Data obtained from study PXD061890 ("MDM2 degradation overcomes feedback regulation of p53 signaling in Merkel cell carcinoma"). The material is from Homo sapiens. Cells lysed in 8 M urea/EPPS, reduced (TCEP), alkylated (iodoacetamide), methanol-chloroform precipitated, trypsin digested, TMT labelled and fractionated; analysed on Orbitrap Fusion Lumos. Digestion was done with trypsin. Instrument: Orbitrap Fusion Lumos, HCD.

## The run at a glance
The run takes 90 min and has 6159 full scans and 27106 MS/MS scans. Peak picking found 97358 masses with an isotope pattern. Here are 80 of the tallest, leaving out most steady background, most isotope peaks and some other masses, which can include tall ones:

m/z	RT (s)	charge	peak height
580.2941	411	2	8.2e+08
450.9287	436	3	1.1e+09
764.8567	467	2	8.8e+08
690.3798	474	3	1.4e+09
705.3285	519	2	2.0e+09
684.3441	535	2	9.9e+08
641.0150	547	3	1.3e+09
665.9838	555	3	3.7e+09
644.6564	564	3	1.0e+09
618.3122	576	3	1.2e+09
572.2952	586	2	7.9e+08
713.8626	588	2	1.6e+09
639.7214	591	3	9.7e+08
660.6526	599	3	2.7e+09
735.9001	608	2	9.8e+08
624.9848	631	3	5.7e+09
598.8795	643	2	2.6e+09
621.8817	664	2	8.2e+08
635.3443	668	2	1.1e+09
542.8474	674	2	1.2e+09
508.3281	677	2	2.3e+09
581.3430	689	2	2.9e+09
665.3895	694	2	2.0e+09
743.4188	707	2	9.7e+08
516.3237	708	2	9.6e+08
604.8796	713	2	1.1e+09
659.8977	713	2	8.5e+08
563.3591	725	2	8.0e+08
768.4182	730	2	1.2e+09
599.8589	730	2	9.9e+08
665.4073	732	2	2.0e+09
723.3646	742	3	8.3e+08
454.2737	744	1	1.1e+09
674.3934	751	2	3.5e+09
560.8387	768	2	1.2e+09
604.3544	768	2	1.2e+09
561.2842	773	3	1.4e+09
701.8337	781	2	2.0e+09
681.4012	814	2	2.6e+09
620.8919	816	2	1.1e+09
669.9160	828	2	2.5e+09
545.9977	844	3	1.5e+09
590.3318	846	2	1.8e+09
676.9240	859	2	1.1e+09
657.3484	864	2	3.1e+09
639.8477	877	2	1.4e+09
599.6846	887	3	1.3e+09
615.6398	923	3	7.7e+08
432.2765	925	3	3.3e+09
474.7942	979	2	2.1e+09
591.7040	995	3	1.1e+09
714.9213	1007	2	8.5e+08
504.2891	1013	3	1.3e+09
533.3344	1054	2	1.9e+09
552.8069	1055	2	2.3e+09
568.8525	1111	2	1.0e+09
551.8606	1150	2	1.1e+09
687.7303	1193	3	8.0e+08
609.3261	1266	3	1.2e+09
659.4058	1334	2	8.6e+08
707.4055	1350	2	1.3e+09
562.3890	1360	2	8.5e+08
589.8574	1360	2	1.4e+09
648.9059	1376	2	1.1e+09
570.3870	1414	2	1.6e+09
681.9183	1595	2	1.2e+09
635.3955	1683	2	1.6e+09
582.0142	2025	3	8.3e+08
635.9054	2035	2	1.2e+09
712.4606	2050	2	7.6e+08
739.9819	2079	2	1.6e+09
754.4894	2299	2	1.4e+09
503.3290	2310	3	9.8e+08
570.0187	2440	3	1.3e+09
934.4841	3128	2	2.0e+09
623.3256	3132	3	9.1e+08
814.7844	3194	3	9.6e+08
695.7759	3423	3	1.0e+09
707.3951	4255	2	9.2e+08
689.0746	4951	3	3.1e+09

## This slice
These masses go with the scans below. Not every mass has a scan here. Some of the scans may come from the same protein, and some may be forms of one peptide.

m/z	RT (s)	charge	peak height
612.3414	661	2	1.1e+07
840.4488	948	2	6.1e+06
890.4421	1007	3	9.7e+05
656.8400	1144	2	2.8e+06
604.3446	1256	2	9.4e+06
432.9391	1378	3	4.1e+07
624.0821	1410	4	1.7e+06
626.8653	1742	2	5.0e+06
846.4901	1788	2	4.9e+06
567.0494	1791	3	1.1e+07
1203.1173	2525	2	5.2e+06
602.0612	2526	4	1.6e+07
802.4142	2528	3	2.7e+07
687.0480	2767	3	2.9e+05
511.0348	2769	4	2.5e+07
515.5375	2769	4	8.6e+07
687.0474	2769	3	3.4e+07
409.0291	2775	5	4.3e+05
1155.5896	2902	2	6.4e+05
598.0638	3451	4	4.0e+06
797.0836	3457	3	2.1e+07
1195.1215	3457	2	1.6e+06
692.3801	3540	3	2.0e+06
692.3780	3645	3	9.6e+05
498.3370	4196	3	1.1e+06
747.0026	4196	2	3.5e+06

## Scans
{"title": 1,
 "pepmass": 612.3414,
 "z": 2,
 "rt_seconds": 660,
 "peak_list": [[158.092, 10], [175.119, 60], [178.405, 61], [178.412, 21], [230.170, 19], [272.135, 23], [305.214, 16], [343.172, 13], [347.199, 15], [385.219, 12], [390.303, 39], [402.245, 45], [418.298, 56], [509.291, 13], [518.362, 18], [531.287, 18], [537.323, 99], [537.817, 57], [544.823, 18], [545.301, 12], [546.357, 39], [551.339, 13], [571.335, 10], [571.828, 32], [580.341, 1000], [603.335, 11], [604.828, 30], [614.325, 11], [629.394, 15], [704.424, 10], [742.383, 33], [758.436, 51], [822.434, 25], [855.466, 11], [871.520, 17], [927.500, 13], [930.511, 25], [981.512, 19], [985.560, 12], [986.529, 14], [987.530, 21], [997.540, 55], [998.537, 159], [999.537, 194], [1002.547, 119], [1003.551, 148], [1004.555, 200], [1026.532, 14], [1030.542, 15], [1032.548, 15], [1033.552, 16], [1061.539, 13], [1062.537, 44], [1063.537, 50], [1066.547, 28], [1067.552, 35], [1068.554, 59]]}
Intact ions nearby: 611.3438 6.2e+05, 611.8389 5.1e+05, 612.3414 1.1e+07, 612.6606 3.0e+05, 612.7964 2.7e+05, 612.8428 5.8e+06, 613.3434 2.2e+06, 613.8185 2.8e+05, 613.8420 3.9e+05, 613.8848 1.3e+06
Possible peptides:
  [TMTpro]-IQM[Oxidation]ELNR (confidence 90%)
Explained peaks: 175.12 y1, 402.25 y3, 531.29 y4, 418.30 b1, 546.36 b2, 822.43 b4, 158.09 y1-NH3, 272.14 y2-NH3, 385.22 y3-NH3, 614.33 y5-CH4SO, 742.38 y6-CH4SO, 629.39 b3-CH4SO, 758.44 b4-CH4SO, 871.52 b5-CH4SO, 985.56 b6-CH4SO, 390.30 a1, 518.36 a2, 580.34 precursor-CH4SO++, 603.34 precursor-H2O++, 305.21 whole tag

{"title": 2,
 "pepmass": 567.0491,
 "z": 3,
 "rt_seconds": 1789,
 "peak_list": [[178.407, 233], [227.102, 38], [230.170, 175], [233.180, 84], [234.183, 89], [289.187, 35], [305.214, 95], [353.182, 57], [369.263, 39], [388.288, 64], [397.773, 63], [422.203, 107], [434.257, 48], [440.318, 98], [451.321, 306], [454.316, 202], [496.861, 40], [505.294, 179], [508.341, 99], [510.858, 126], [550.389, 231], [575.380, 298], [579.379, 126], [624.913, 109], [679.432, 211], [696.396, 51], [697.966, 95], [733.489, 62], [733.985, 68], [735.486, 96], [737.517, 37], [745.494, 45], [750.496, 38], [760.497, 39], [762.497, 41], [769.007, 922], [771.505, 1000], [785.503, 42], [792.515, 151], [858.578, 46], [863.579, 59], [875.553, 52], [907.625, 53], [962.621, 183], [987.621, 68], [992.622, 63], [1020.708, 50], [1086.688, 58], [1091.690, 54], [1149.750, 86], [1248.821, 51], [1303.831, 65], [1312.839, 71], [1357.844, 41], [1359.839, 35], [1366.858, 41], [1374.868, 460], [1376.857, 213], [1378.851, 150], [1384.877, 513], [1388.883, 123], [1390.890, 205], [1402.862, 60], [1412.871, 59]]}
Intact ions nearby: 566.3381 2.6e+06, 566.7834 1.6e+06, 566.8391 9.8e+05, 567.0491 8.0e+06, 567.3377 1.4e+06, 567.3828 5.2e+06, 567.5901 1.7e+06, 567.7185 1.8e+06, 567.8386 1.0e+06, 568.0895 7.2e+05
Possible peptides:
  [TMTpro]-K[TMTpro]GLIEVK[TMTpro] (confidence 99%)
Explained peaks: 451.32 y1, 550.39 y2, 679.43 y3, 792.52 y4, 962.62 y6, 737.52 b1, 369.26 b1++, 397.77 b2++, 907.63 b3, 454.32 b3++, 1020.71 b4, 510.86 b4++, 1149.75 b5, 575.38 b5++, 1248.82 b6, 624.91 b6++, 305.21 whole tag

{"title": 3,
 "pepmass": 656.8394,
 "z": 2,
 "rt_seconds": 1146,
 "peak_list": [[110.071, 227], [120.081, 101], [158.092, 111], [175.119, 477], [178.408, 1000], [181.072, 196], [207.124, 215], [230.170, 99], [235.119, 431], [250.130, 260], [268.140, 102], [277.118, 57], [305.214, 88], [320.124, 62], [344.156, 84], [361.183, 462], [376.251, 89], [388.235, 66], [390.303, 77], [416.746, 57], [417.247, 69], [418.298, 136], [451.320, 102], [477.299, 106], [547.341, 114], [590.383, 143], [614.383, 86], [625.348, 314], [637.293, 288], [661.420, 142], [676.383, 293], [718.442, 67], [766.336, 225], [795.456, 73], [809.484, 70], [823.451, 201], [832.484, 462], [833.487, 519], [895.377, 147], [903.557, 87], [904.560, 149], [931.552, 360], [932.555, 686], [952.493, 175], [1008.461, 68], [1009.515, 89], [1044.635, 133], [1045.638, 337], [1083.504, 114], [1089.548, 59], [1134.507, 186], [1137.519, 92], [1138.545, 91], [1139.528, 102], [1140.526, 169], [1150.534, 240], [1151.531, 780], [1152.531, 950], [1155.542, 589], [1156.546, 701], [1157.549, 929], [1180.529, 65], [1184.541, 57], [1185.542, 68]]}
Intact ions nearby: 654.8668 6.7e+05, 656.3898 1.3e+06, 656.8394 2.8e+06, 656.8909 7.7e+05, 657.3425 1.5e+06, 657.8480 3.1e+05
Possible peptides:
  [TMTpro]-LEEFEGER (confidence 99%)
Explained peaks: 175.12 y1, 361.18 y3, 637.29 y5, 766.34 y6, 895.38 y7, 418.30 b1, 547.34 b2, 676.38 b3, 823.45 b4, 952.49 b5, 1009.52 b6, 158.09 y1-NH3, 344.16 y3-NH3, 390.30 a1, 795.46 a4, 120.08 imm(F), 305.21 whole tag

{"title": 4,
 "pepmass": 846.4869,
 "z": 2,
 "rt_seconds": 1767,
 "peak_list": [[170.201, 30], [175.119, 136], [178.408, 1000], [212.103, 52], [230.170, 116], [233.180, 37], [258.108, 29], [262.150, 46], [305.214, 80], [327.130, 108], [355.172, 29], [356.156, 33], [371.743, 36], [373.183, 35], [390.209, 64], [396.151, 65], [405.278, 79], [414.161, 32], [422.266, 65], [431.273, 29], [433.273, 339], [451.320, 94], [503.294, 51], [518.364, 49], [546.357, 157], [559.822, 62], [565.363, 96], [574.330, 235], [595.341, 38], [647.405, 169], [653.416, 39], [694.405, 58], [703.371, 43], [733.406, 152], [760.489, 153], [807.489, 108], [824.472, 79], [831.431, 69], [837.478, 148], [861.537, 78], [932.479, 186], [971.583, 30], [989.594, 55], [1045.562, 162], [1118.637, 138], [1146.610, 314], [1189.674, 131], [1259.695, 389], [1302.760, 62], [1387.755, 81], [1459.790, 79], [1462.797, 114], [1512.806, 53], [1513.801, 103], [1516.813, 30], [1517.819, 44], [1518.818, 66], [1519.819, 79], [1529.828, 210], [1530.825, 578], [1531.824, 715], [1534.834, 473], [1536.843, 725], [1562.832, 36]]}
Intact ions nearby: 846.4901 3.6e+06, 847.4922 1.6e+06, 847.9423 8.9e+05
Possible peptides:
  [TMTpro]-QLTLTQEALQSR (confidence 99%)
Explained peaks: 175.12 y1, 262.15 y2, 390.21 y3, 503.29 y4, 574.33 y5, 703.37 y6, 831.43 y7, 932.48 y8, 1045.56 y9, 1146.61 y10, 1259.70 y11, 433.27 b1, 546.36 b2, 647.41 b3, 760.49 b4, 861.54 b5, 989.59 b6, 1118.64 b7, 1189.67 b8, 1302.76 b9, 373.18 y3-NH3, 971.58 b6-H2O, 405.28 a1, 518.36 a2, 837.48 precursor-H2O++, 305.21 whole tag

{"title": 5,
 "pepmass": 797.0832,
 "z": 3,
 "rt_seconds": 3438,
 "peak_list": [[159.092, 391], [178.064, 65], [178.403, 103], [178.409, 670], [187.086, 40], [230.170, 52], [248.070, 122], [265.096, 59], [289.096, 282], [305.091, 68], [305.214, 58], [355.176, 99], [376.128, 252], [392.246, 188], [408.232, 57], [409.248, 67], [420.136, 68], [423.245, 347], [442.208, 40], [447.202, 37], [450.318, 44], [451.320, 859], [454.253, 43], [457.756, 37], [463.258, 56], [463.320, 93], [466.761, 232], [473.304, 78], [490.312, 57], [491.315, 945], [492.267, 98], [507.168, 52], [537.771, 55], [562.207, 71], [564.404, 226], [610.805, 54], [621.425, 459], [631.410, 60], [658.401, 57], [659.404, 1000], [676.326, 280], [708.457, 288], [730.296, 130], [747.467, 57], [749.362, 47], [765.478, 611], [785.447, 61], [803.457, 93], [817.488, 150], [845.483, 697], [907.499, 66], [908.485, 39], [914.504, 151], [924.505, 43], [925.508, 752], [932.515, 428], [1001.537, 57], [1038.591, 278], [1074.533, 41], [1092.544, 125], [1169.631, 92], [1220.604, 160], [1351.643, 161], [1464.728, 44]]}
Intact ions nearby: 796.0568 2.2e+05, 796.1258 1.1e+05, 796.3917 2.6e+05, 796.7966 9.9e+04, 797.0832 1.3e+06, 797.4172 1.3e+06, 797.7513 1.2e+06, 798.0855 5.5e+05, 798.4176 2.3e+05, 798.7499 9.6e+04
Possible peptides:
  [TMTpro]-SVPAWSC[Carbamidomethyl]QMIC[Carbamidomethyl]GSGLK[TMTpro] (confidence 99%)
Explained peaks: 451.32 y1, 564.40 y2, 621.43 y3, 708.46 y4, 765.48 y5, 925.51 y6, 463.26 y6++, 1038.59 y7, 1169.63 y8, 392.25 b1, 491.32 b2, 659.40 b4, 845.48 b5, 932.52 b6, 1092.54 b7, 1220.60 b8, 1351.64 b9, 1464.73 b10, 747.47 y5-H2O, 907.50 y6-H2O, 908.49 y6-NH3, 454.25 y6-H2O++, 473.30 b2-H2O, 914.50 b6-H2O, 1074.53 b7-H2O, 463.32 a2, 631.41 a4, 817.49 a5, 248.07 internal-SC[Carbamidomethyl], 289.10 internal-C[Carbamidomethyl]Q, 305.09 internal-C[Carbamidomethyl]GS, 355.18 internal-PAW, 376.13 internal-SC[Carbamidomethyl]Q, 420.14 internal-C[Carbamidomethyl]QM, 442.21 internal-PAWS, 507.17 internal-SC[Carbamidomethyl]QM, 562.21 internal-WSC[Carbamidomethyl]Q, 730.30 internal-PAWSC[Carbamidomethyl]Q, 159.09 imm(W), 305.21 whole tag

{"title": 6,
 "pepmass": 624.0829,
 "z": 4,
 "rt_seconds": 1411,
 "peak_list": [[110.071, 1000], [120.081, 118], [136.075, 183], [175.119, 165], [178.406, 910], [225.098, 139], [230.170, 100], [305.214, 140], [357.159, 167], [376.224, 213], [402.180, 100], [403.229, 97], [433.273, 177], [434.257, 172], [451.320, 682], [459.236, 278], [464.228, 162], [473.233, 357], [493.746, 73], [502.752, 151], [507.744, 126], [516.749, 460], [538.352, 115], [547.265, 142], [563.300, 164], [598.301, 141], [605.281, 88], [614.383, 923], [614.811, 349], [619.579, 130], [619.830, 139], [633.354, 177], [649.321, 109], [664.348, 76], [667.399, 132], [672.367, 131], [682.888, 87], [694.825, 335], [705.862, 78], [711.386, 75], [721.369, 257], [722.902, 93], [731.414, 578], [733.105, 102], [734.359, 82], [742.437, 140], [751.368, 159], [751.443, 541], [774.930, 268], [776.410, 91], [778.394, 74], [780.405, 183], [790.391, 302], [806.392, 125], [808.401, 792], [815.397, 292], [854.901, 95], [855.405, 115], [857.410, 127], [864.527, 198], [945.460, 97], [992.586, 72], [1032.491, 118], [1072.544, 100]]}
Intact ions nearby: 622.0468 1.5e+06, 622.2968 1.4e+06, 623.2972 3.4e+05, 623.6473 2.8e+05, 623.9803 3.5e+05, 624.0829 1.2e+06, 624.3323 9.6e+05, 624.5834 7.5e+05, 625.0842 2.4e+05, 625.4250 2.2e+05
Possible peptides:
  [TMTpro]-EETGSHSPVC[Carbamidomethyl]LQLHYK[TMTpro] (confidence 99%)
Explained peaks: 451.32 y1, 614.38 y2, 751.44 y3, 376.22 y3++, 864.53 y4, 992.59 y5, 633.35 y7++, 682.89 y8++, 731.41 y9++, 774.93 y10++, 434.26 b1, 563.30 b2, 664.35 b3, 721.37 b4, 808.40 b5, 945.46 b6, 473.23 b6++, 1032.49 b7, 516.75 b7++, 614.81 b9++, 694.83 b10++, 751.37 b11++, 815.40 b12++, 722.90 y9-NH3++, 790.39 b5-H2O, 464.23 b6-H2O++, 507.74 b7-H2O++, 806.39 b12-H2O++, 780.41 a5, 619.58 precursor-H2O++++, 619.83 precursor-NH3++++, 225.10 internal-SH, 357.16 internal-PVC[Carbamidomethyl], 402.18 internal-C[Carbamidomethyl]LQ, 598.30 internal-PVC[Carbamidomethyl]LQ, 711.39 internal-PVC[Carbamidomethyl]LQL, 110.07 imm(H), 136.08 imm(Y), 305.21 whole tag

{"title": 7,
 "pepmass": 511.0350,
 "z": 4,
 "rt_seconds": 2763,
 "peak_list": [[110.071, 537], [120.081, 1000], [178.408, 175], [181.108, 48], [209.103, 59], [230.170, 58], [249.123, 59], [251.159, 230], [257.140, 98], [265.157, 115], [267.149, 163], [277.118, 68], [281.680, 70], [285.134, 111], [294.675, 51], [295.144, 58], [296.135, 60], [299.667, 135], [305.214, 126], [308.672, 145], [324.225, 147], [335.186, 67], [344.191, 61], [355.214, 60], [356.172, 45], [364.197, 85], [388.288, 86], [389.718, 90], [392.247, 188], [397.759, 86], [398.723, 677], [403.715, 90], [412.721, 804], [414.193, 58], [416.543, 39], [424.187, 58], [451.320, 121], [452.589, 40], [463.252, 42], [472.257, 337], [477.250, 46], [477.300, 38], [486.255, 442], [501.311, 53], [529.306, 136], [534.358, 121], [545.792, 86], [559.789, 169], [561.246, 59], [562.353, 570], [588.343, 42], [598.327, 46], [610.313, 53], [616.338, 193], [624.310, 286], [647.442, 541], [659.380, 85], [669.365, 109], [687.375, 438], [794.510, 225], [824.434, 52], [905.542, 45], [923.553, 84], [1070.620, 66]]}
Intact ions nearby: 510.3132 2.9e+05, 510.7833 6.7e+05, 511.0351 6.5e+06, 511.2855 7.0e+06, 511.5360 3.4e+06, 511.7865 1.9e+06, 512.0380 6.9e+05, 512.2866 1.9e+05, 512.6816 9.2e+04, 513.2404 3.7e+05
Possible peptides:
  [TMTpro]-SHSAHFFEFLT[Dehydrated]K[TMTpro] (confidence 90%)
Explained peaks: 451.32 y1, 534.36 y2, 647.44 y3, 324.23 y3++, 794.51 y4, 397.76 y4++, 923.55 y5, 1070.62 y6, 392.25 b1, 529.31 b2, 265.16 b2++, 616.34 b3, 308.67 b3++, 687.38 b4, 344.19 b4++, 824.43 b5, 412.72 b5++, 486.26 b6++, 559.79 b7++, 624.31 b8++, 416.54 b8+++, 905.54 y5-H2O, 598.33 b3-H2O, 299.67 b3-H2O++, 669.37 b4-H2O, 335.19 b4-H2O++, 403.72 b5-H2O++, 477.25 b6-H2O++, 501.31 a2, 588.34 a3, 659.38 a4, 181.11 internal-AH-CO, 209.10 internal-AH, 249.12 internal-FE-CO, 257.14 internal-HF-CO, 267.15 internal-FF-CO, 277.12 internal-FE, 285.13 internal-HF, 295.14 internal-FF, 296.14 internal-HSA, 356.17 internal-AHF, 424.19 internal-FFE, 561.25 internal-HFFE, 110.07 imm(H), 120.08 imm(F), 305.21 whole tag

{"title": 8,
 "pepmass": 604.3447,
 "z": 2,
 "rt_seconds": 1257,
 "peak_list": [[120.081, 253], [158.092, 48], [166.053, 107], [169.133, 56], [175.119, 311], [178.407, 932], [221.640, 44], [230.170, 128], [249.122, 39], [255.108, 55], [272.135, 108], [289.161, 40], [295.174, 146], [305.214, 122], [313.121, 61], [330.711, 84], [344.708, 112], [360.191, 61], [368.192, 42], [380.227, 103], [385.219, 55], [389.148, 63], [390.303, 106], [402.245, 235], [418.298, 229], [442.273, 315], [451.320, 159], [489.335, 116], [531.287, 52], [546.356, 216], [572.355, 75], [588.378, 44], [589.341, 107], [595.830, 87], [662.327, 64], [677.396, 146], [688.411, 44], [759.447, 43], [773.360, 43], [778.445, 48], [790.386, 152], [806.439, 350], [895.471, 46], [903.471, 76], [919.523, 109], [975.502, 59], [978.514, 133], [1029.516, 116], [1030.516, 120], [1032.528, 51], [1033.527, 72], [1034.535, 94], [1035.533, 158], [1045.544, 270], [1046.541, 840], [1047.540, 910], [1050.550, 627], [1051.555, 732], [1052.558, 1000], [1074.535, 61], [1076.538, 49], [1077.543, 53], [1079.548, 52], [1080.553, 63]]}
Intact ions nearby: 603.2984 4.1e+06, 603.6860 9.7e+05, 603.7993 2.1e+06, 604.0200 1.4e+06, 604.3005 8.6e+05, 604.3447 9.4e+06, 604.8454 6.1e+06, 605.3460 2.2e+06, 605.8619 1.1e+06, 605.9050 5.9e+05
Compared with scan 1, the neutral mass is about 15.99 Da lighter. The peaks in common include scan 1's b1, b2, y1, y3 and y4. Moved by the same mass: scan 1's b4 to 806.44.
Possible peptides:
  [TMTpro]-IQMELNR (confidence 99%)
Explained peaks: 175.12 y1, 289.16 y2, 402.25 y3, 531.29 y4, 662.33 y5, 790.39 y6, 418.30 b1, 546.36 b2, 677.40 b3, 806.44 b4, 919.52 b5, 158.09 y1-NH3, 272.14 y2-NH3, 385.22 y3-NH3, 773.36 y6-NH3, 390.30 a1, 778.45 a4, 595.83 precursor-NH3++, 389.15 internal-QME, 305.21 whole tag

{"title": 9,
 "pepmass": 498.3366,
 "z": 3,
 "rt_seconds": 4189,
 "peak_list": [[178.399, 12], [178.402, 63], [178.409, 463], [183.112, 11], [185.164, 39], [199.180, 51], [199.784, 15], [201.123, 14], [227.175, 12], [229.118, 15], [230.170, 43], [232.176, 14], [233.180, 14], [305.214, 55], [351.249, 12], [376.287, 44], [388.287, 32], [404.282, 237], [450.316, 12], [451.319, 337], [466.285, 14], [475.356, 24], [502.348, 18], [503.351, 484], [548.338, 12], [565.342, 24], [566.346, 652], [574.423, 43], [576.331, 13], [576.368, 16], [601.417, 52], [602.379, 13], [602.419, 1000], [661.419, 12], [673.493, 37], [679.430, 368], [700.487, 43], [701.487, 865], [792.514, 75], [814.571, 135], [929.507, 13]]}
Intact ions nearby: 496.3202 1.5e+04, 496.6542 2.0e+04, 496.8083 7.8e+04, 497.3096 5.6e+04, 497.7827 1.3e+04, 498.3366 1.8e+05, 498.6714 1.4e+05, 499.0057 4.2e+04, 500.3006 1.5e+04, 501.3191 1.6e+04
Possible peptides:
  [TMTpro]-VVVVILDK[TMTpro] (confidence 99%)
Explained peaks: 451.32 y1, 566.35 y2, 679.43 y3, 792.51 y4, 404.28 b1, 503.35 b2, 602.42 b3, 701.49 b4, 814.57 b5, 548.34 y2-H2O, 661.42 y3-H2O, 376.29 a1, 475.36 a2, 574.42 a3, 673.49 a4, 199.18 internal-IL-CO, 201.12 internal-LD-CO, 227.18 internal-IL, 229.12 internal-LD, 305.21 whole tag

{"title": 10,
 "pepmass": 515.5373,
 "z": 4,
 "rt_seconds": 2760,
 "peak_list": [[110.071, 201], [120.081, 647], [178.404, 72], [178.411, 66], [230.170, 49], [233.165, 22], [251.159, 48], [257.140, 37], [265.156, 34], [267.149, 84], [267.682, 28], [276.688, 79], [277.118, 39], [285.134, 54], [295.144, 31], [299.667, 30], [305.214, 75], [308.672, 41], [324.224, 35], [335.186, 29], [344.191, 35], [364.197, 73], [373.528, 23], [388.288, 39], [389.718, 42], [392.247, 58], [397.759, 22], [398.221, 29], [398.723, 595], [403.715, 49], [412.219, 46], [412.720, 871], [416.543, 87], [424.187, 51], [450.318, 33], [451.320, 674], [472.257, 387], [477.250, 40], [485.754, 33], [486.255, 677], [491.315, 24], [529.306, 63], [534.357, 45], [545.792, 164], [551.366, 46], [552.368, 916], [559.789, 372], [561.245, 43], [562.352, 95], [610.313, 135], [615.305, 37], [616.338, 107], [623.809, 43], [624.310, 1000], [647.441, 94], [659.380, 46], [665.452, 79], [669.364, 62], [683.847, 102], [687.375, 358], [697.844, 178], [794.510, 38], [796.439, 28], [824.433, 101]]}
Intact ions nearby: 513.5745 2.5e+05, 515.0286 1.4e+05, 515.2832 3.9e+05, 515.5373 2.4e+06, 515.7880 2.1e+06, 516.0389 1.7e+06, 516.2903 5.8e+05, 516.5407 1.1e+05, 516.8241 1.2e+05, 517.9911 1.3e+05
Compared with scan 7, the neutral mass is about 18.01 Da heavier. Recurring here: that scan's b4++, b5, b5++, b6++, b7++, b8++, b8+++ and y1. Moved by the same mass: scan 7's y2 to 552.37, y3 to 665.45.
Possible peptides:
  [TMTpro]-SHSAHFFEFLTK[TMTpro] (confidence 99%)
Explained peaks: 451.32 y1, 552.37 y2, 276.69 y2++, 665.45 y3, 392.25 b1, 529.31 b2, 265.16 b2++, 616.34 b3, 308.67 b3++, 687.38 b4, 344.19 b4++, 824.43 b5, 412.72 b5++, 486.26 b6++, 559.79 b7++, 373.53 b7+++, 624.31 b8++, 416.54 b8+++, 697.84 b9++, 534.36 y2-H2O, 267.68 y2-H2O++, 647.44 y3-H2O, 324.22 y3-H2O++, 794.51 y4-H2O, 397.76 y4-H2O++, 299.67 b3-H2O++, 669.36 b4-H2O, 335.19 b4-H2O++, 403.72 b5-H2O++, 477.25 b6-H2O++, 615.31 b8-H2O++, 659.38 a4, 796.44 a5, 257.14 internal-HF-CO, 267.15 internal-FF-CO, 277.12 internal-FE, 285.13 internal-HF, 295.14 internal-FF, 424.19 internal-FFE, 561.25 internal-HFFE, 110.07 imm(H), 120.08 imm(F), 305.21 whole tag

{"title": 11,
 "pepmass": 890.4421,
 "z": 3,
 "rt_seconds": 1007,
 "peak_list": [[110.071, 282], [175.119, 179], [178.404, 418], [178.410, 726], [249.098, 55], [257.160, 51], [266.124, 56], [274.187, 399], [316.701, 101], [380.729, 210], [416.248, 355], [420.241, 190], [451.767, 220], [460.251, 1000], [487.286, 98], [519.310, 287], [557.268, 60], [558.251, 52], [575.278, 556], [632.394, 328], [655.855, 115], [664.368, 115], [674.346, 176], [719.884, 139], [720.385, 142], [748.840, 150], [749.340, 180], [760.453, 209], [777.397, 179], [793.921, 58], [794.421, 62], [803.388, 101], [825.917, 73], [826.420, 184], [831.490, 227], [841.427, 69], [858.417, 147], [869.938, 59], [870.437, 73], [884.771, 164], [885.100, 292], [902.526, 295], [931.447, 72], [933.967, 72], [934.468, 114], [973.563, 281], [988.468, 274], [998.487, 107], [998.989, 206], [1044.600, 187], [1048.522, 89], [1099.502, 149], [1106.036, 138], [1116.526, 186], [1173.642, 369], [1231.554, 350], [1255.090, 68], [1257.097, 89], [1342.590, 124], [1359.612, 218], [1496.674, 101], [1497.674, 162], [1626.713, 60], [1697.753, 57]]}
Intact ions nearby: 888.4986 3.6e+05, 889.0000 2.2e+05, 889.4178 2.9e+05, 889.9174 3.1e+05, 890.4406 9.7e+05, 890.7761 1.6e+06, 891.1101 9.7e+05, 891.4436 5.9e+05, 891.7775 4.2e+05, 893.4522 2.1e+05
Possible peptides:
  [TMTpro]-DVLQAAAAEHQDQGQEVN[Deamidated]GEVR (confidence 99%)
Explained peaks: 175.12 y1, 274.19 y2, 460.25 y4, 575.28 y5, 674.35 y6, 803.39 y7, 931.45 y8, 988.47 y9, 1116.53 y10, 1231.55 y11, 1359.61 y12, 1496.67 y13, 748.84 y13++, 420.24 b1, 519.31 b2, 632.39 b3, 760.45 b4, 831.49 b5, 902.53 b6, 973.56 b7, 1044.60 b8, 1173.64 b9, 655.86 b10++, 719.88 b11++, 777.40 b12++, 841.43 b13++, 869.94 b14++, 933.97 b15++, 998.49 b16++, 257.16 y2-NH3, 557.27 y5-H2O, 558.25 y5-NH3, 1099.50 y10-NH3, 1342.59 y12-NH3, 884.77 precursor-NH3+++, 266.12 internal-HQ, 110.07 imm(H), 720.39 b11++ iso1, 749.34 y13++ iso1, 870.44 b14++ iso1, 885.10 precursor-NH3+++ iso1, 934.47 b15++ iso1, 998.99 b16++ iso1, 1497.67 y13 iso1

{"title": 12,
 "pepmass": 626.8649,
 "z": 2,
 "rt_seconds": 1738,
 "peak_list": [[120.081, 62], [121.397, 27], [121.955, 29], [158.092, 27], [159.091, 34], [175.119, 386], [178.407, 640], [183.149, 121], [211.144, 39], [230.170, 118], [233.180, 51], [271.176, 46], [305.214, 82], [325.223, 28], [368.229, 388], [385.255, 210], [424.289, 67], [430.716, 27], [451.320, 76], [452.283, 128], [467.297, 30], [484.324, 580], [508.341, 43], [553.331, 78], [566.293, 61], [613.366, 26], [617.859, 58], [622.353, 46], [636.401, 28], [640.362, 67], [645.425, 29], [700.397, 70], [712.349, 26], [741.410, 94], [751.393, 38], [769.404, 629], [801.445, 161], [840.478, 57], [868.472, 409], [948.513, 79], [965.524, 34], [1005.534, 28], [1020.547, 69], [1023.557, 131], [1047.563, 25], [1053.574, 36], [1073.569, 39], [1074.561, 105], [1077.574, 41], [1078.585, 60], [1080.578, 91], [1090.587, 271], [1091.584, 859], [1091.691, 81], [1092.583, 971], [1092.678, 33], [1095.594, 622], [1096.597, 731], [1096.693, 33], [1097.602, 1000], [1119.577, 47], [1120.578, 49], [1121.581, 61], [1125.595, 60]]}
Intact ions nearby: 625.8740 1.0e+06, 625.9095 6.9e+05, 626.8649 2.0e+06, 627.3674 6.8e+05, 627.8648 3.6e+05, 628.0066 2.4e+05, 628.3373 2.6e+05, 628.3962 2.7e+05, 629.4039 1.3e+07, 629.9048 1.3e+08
Possible peptides:
  [TMTpro]-FTSEVPIR (confidence 99%)
Explained peaks: 175.12 y1, 385.26 y3, 484.32 y4, 613.37 y5, 700.40 y6, 801.45 y7, 452.28 b1, 553.33 b2, 640.36 b3, 769.40 b4, 868.47 b5, 965.52 b6, 158.09 y1-NH3, 271.18 y2-NH3, 368.23 y3-NH3, 467.30 y4-NH3, 622.35 b3-H2O, 751.39 b4-H2O, 424.29 a1, 741.41 a4, 840.48 a5, 617.86 precursor-H2O++, 120.08 imm(F), 305.21 whole tag

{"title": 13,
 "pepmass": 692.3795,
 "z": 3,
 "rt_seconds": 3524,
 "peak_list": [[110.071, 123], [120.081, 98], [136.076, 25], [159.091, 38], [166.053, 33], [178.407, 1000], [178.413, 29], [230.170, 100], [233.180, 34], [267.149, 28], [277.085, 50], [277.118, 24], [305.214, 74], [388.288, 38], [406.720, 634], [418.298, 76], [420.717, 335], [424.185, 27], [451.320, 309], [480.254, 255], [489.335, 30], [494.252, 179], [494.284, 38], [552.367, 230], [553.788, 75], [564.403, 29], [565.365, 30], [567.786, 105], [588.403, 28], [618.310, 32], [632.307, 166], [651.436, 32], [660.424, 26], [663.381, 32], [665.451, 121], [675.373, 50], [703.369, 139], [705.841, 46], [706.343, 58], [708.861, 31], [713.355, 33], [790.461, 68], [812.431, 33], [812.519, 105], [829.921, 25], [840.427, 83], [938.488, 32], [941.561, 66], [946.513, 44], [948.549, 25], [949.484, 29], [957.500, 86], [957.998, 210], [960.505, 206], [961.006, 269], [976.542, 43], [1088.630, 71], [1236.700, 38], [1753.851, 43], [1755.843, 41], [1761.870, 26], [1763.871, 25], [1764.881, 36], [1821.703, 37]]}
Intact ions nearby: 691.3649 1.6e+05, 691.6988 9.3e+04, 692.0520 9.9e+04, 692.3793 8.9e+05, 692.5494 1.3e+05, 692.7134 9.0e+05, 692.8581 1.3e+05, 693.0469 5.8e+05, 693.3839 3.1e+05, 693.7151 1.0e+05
Against scan 10, this peptide measures about 16.00 Da heavier. The peaks in common include that scan's y1, y2 and y3. Shifted by that mass, divided by the ion's charge: scan 10's b4 to 703.37, b5 to 840.43, b5++ to 420.72, b6++ to 494.25, b7++ to 567.79.
Possible peptides:
  [TMTpro]-SH[Oxidation]SAHFFEFLTK[TMTpro] (confidence 70%)
  other (confidence 30%)
Explained peaks: 451.32 y1, 552.37 y2, 665.45 y3, 812.52 y4, 941.56 y5, 1088.63 y6, 703.37 b4, 840.43 b5, 420.72 b5++, 494.25 b6++, 567.79 b7++, 632.31 b8++, 705.84 b9++, 675.37 a4, 812.43 a5, 424.19 internal-FFE, 110.07 imm(H), 120.08 imm(F), 305.21 whole tag, 706.34 b9++ iso1

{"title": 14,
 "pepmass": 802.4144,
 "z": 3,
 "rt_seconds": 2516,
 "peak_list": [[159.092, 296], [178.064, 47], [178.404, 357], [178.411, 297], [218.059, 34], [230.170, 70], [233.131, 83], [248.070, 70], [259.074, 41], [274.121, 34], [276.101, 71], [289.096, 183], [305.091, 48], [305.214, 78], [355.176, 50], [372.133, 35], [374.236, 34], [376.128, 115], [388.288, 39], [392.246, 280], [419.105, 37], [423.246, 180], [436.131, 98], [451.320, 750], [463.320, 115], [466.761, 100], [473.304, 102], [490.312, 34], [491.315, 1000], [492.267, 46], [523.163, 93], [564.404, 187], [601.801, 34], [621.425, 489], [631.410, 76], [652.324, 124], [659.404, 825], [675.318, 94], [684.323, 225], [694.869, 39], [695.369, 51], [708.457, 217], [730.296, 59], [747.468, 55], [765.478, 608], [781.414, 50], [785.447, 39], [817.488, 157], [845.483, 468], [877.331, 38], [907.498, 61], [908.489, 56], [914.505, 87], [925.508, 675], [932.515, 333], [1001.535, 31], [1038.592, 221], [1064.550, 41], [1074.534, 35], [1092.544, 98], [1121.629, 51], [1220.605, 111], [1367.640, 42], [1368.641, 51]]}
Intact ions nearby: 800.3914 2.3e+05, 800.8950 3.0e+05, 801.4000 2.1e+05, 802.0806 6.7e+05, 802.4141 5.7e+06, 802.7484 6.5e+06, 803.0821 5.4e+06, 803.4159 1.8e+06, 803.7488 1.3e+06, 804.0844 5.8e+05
Relative to scan 5, the neutral mass is about 15.99 Da heavier. The peaks in common include that scan's b8, y1, y2, y3, y4, y5, y6 and y7. Moved by the same mass: scan 5's b9 to 1367.64.
Possible peptides:
  [TMTpro]-SVPAWSC[Carbamidomethyl]QM[Oxidation]IC[Carbamidomethyl]GSGLK[TMTpro] (confidence 99%)
Explained peaks: 451.32 y1, 564.40 y2, 621.43 y3, 708.46 y4, 765.48 y5, 925.51 y6, 1038.59 y7, 392.25 b1, 491.32 b2, 659.40 b4, 845.48 b5, 932.52 b6, 1092.54 b7, 1220.61 b8, 1367.64 b9, 747.47 y5-H2O, 374.24 y5-H2O++, 907.50 y6-H2O, 908.49 y6-NH3, 1121.63 y8-CH4SO, 473.30 b2-H2O, 914.51 b6-H2O, 1074.53 b7-H2O, 463.32 a2, 631.41 a4, 817.49 a5, 1064.55 a7, 218.06 internal-C[Carbamidomethyl]G, 248.07 internal-SC[Carbamidomethyl], 274.12 internal-WS, 276.10 internal-QM[Oxidation], 289.10 internal-C[Carbamidomethyl]Q, 305.09 internal-C[Carbamidomethyl]GS, 355.18 internal-PAW, 376.13 internal-SC[Carbamidomethyl]Q, 436.13 internal-C[Carbamidomethyl]QM[Oxidation], 523.16 internal-SC[Carbamidomethyl]QM[Oxidation], 730.30 internal-PAWSC[Carbamidomethyl]Q, 159.09 imm(W), 305.21 whole tag, 1368.64 b9 iso1

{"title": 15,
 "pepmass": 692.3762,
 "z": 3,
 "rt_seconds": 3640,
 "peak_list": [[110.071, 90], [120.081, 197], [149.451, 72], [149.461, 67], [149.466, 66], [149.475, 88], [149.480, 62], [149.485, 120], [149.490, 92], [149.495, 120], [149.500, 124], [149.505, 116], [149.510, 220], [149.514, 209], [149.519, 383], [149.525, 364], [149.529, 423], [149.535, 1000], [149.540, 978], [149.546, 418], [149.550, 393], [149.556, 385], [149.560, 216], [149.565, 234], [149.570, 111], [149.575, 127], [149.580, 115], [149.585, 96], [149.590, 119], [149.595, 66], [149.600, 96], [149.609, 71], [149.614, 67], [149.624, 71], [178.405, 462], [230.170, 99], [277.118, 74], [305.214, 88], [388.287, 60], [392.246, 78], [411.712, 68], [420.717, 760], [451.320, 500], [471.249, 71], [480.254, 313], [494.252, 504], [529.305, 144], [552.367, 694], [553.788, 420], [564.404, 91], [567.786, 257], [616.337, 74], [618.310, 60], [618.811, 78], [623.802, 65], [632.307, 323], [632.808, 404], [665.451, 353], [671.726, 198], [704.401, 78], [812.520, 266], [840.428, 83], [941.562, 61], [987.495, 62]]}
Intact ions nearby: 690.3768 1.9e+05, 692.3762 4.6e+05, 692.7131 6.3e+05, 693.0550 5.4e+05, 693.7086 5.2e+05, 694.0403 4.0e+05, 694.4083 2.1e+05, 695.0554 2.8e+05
Compared with scan 10, this peptide measures about 15.99 Da heavier. Recurring here: that scan's b1, b2, b3, y1, y2 and y3. Shifted by that mass, divided by the ion's charge: that scan's b5 to 840.43, b5++ to 420.72, b6++ to 494.25, b7++ to 567.79, b8++ to 632.31.
Possible peptides:
  [TMTpro]-SHSAH[Oxidation]FFEFLTK[TMTpro] (confidence 75%)
  other (confidence 25%)
Explained peaks: 451.32 y1, 552.37 y2, 665.45 y3, 812.52 y4, 941.56 y5, 392.25 b1, 529.31 b2, 616.34 b3, 840.43 b5, 420.72 b5++, 987.50 b6, 494.25 b6++, 567.79 b7++, 632.31 b8++, 411.71 b5-H2O++, 110.07 imm(H), 120.08 imm(F), 305.21 whole tag, 632.81 b8++ iso1

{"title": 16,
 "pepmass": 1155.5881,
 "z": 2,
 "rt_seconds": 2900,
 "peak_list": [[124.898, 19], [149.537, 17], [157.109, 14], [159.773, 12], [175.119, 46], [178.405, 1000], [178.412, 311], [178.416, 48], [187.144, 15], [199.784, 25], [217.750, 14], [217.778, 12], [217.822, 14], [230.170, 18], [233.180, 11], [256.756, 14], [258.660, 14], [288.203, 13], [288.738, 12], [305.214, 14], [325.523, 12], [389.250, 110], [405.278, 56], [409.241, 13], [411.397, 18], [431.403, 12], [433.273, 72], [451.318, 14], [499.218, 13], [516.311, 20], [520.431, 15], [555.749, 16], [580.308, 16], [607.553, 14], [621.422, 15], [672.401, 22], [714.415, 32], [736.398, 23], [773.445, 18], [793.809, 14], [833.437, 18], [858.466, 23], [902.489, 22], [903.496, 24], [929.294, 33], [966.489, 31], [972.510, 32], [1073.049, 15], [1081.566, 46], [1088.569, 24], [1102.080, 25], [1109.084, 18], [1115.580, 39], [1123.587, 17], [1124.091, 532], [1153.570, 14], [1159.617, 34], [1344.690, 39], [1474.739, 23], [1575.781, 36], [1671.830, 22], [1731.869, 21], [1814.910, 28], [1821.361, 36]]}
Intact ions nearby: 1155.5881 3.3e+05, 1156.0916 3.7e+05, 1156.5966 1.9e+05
Possible peptides:
  [TMTpro]-QM[Oxidation]GVTEWSVNGSPIDTLR (confidence 90%)
Explained peaks: 175.12 y1, 288.20 y2, 389.25 y3, 714.42 y6, 858.47 y8, 972.51 y9, 1344.69 y12, 433.27 b1, 580.31 b2, 736.40 b4, 966.49 b6, 157.11 y1-H2O, 516.31 b2-CH4SO, 672.40 b4-CH4SO, 773.45 b5-CH4SO, 902.49 b6-CH4SO, 1088.57 b7-CH4SO, 405.28 a1, 1123.59 precursor-CH4SO++, 305.21 whole tag, 903.50 b6-CH4SO iso1

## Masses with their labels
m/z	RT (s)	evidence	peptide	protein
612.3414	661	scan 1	[TMTpro]-IQM[Oxidation]ELNR	ATG2B
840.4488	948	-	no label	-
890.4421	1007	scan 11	[TMTpro]-DVLQAAAAEHQDQGQEVN[Deamidated]GEVR	GOLGA3
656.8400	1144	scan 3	[TMTpro]-LEEFEGER	GOLGA3
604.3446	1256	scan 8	[TMTpro]-IQMELNR	ATG2B
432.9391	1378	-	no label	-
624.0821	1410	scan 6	[TMTpro]-EETGSHSPVC[Carbamidomethyl]LQLHYK[TMTpro]	ATG2B
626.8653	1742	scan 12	[TMTpro]-FTSEVPIR	ATG2B
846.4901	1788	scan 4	[TMTpro]-QLTLTQEALQSR	GOLGA3
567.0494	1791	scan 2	[TMTpro]-K[TMTpro]GLIEVK[TMTpro]	ACAT2
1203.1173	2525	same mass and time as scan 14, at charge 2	[TMTpro]-SVPAWSC[Carbamidomethyl]QM[Oxidation]IC[Carbamidomethyl]GSGLK[TMTpro]	ACAT2
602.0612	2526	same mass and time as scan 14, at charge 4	[TMTpro]-SVPAWSC[Carbamidomethyl]QM[Oxidation]IC[Carbamidomethyl]GSGLK[TMTpro]	ACAT2
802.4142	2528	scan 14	[TMTpro]-SVPAWSC[Carbamidomethyl]QM[Oxidation]IC[Carbamidomethyl]GSGLK[TMTpro]	ACAT2
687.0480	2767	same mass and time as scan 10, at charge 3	[TMTpro]-SHSAHFFEFLTK[TMTpro]	DDT (or a close relative)
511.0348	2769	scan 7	[TMTpro]-SHSAHFFEFLT[Dehydrated]K[TMTpro]	DDT (or a close relative)
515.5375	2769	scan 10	[TMTpro]-SHSAHFFEFLTK[TMTpro]	DDT (or a close relative)
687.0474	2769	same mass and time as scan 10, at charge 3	[TMTpro]-SHSAHFFEFLTK[TMTpro]	DDT (or a close relative)
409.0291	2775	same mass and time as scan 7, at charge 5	[TMTpro]-SHSAHFFEFLT[Dehydrated]K[TMTpro]	DDT (or a close relative)
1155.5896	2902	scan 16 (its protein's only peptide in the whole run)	[TMTpro]-QM[Oxidation]GVTEWSVNGSPIDTLR	WIZ (rests on one peptide)
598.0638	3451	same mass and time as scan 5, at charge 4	[TMTpro]-SVPAWSC[Carbamidomethyl]QMIC[Carbamidomethyl]GSGLK[TMTpro]	ACAT2
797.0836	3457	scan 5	[TMTpro]-SVPAWSC[Carbamidomethyl]QMIC[Carbamidomethyl]GSGLK[TMTpro]	ACAT2
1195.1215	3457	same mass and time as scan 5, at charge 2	[TMTpro]-SVPAWSC[Carbamidomethyl]QMIC[Carbamidomethyl]GSGLK[TMTpro]	ACAT2
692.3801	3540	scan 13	[TMTpro]-SH[Oxidation]SAHFFEFLTK[TMTpro] (uncertain)	DDT (or a close relative), if the peptide is right
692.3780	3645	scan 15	[TMTpro]-SHSAH[Oxidation]FFEFLTK[TMTpro] (uncertain)	DDT (or a close relative), if the peptide is right
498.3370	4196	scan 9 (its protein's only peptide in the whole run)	[TMTpro]-VVVVILDK[TMTpro]	MAD2L2 (rests on one peptide)
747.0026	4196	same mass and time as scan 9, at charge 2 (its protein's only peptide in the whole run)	[TMTpro]-VVVVILDK[TMTpro]	MAD2L2 (rests on one peptide)

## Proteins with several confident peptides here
- Scans 1, 6, 8 and 12: 3 peptides of Autophagy-related protein 2 homolog B (ATG2B, Q96BY7). These scans cover residues 366-372, 635-650 and 1813-1820 of its 2078 residues.
- Scans 2, 5 and 14: 2 peptides of Acetyl-CoA acetyltransferase, cytosolic (ACAT2, Q9BWD1). These scans cover residues 82-97 and 211-217 of its 397 residues.
- Scans 3, 4 and 11: 3 peptides of Golgin subfamily A member 3 (GOLGA3, Q08378). These scans cover residues 363-384, 674-681 and 725-736 of its 1498 residues.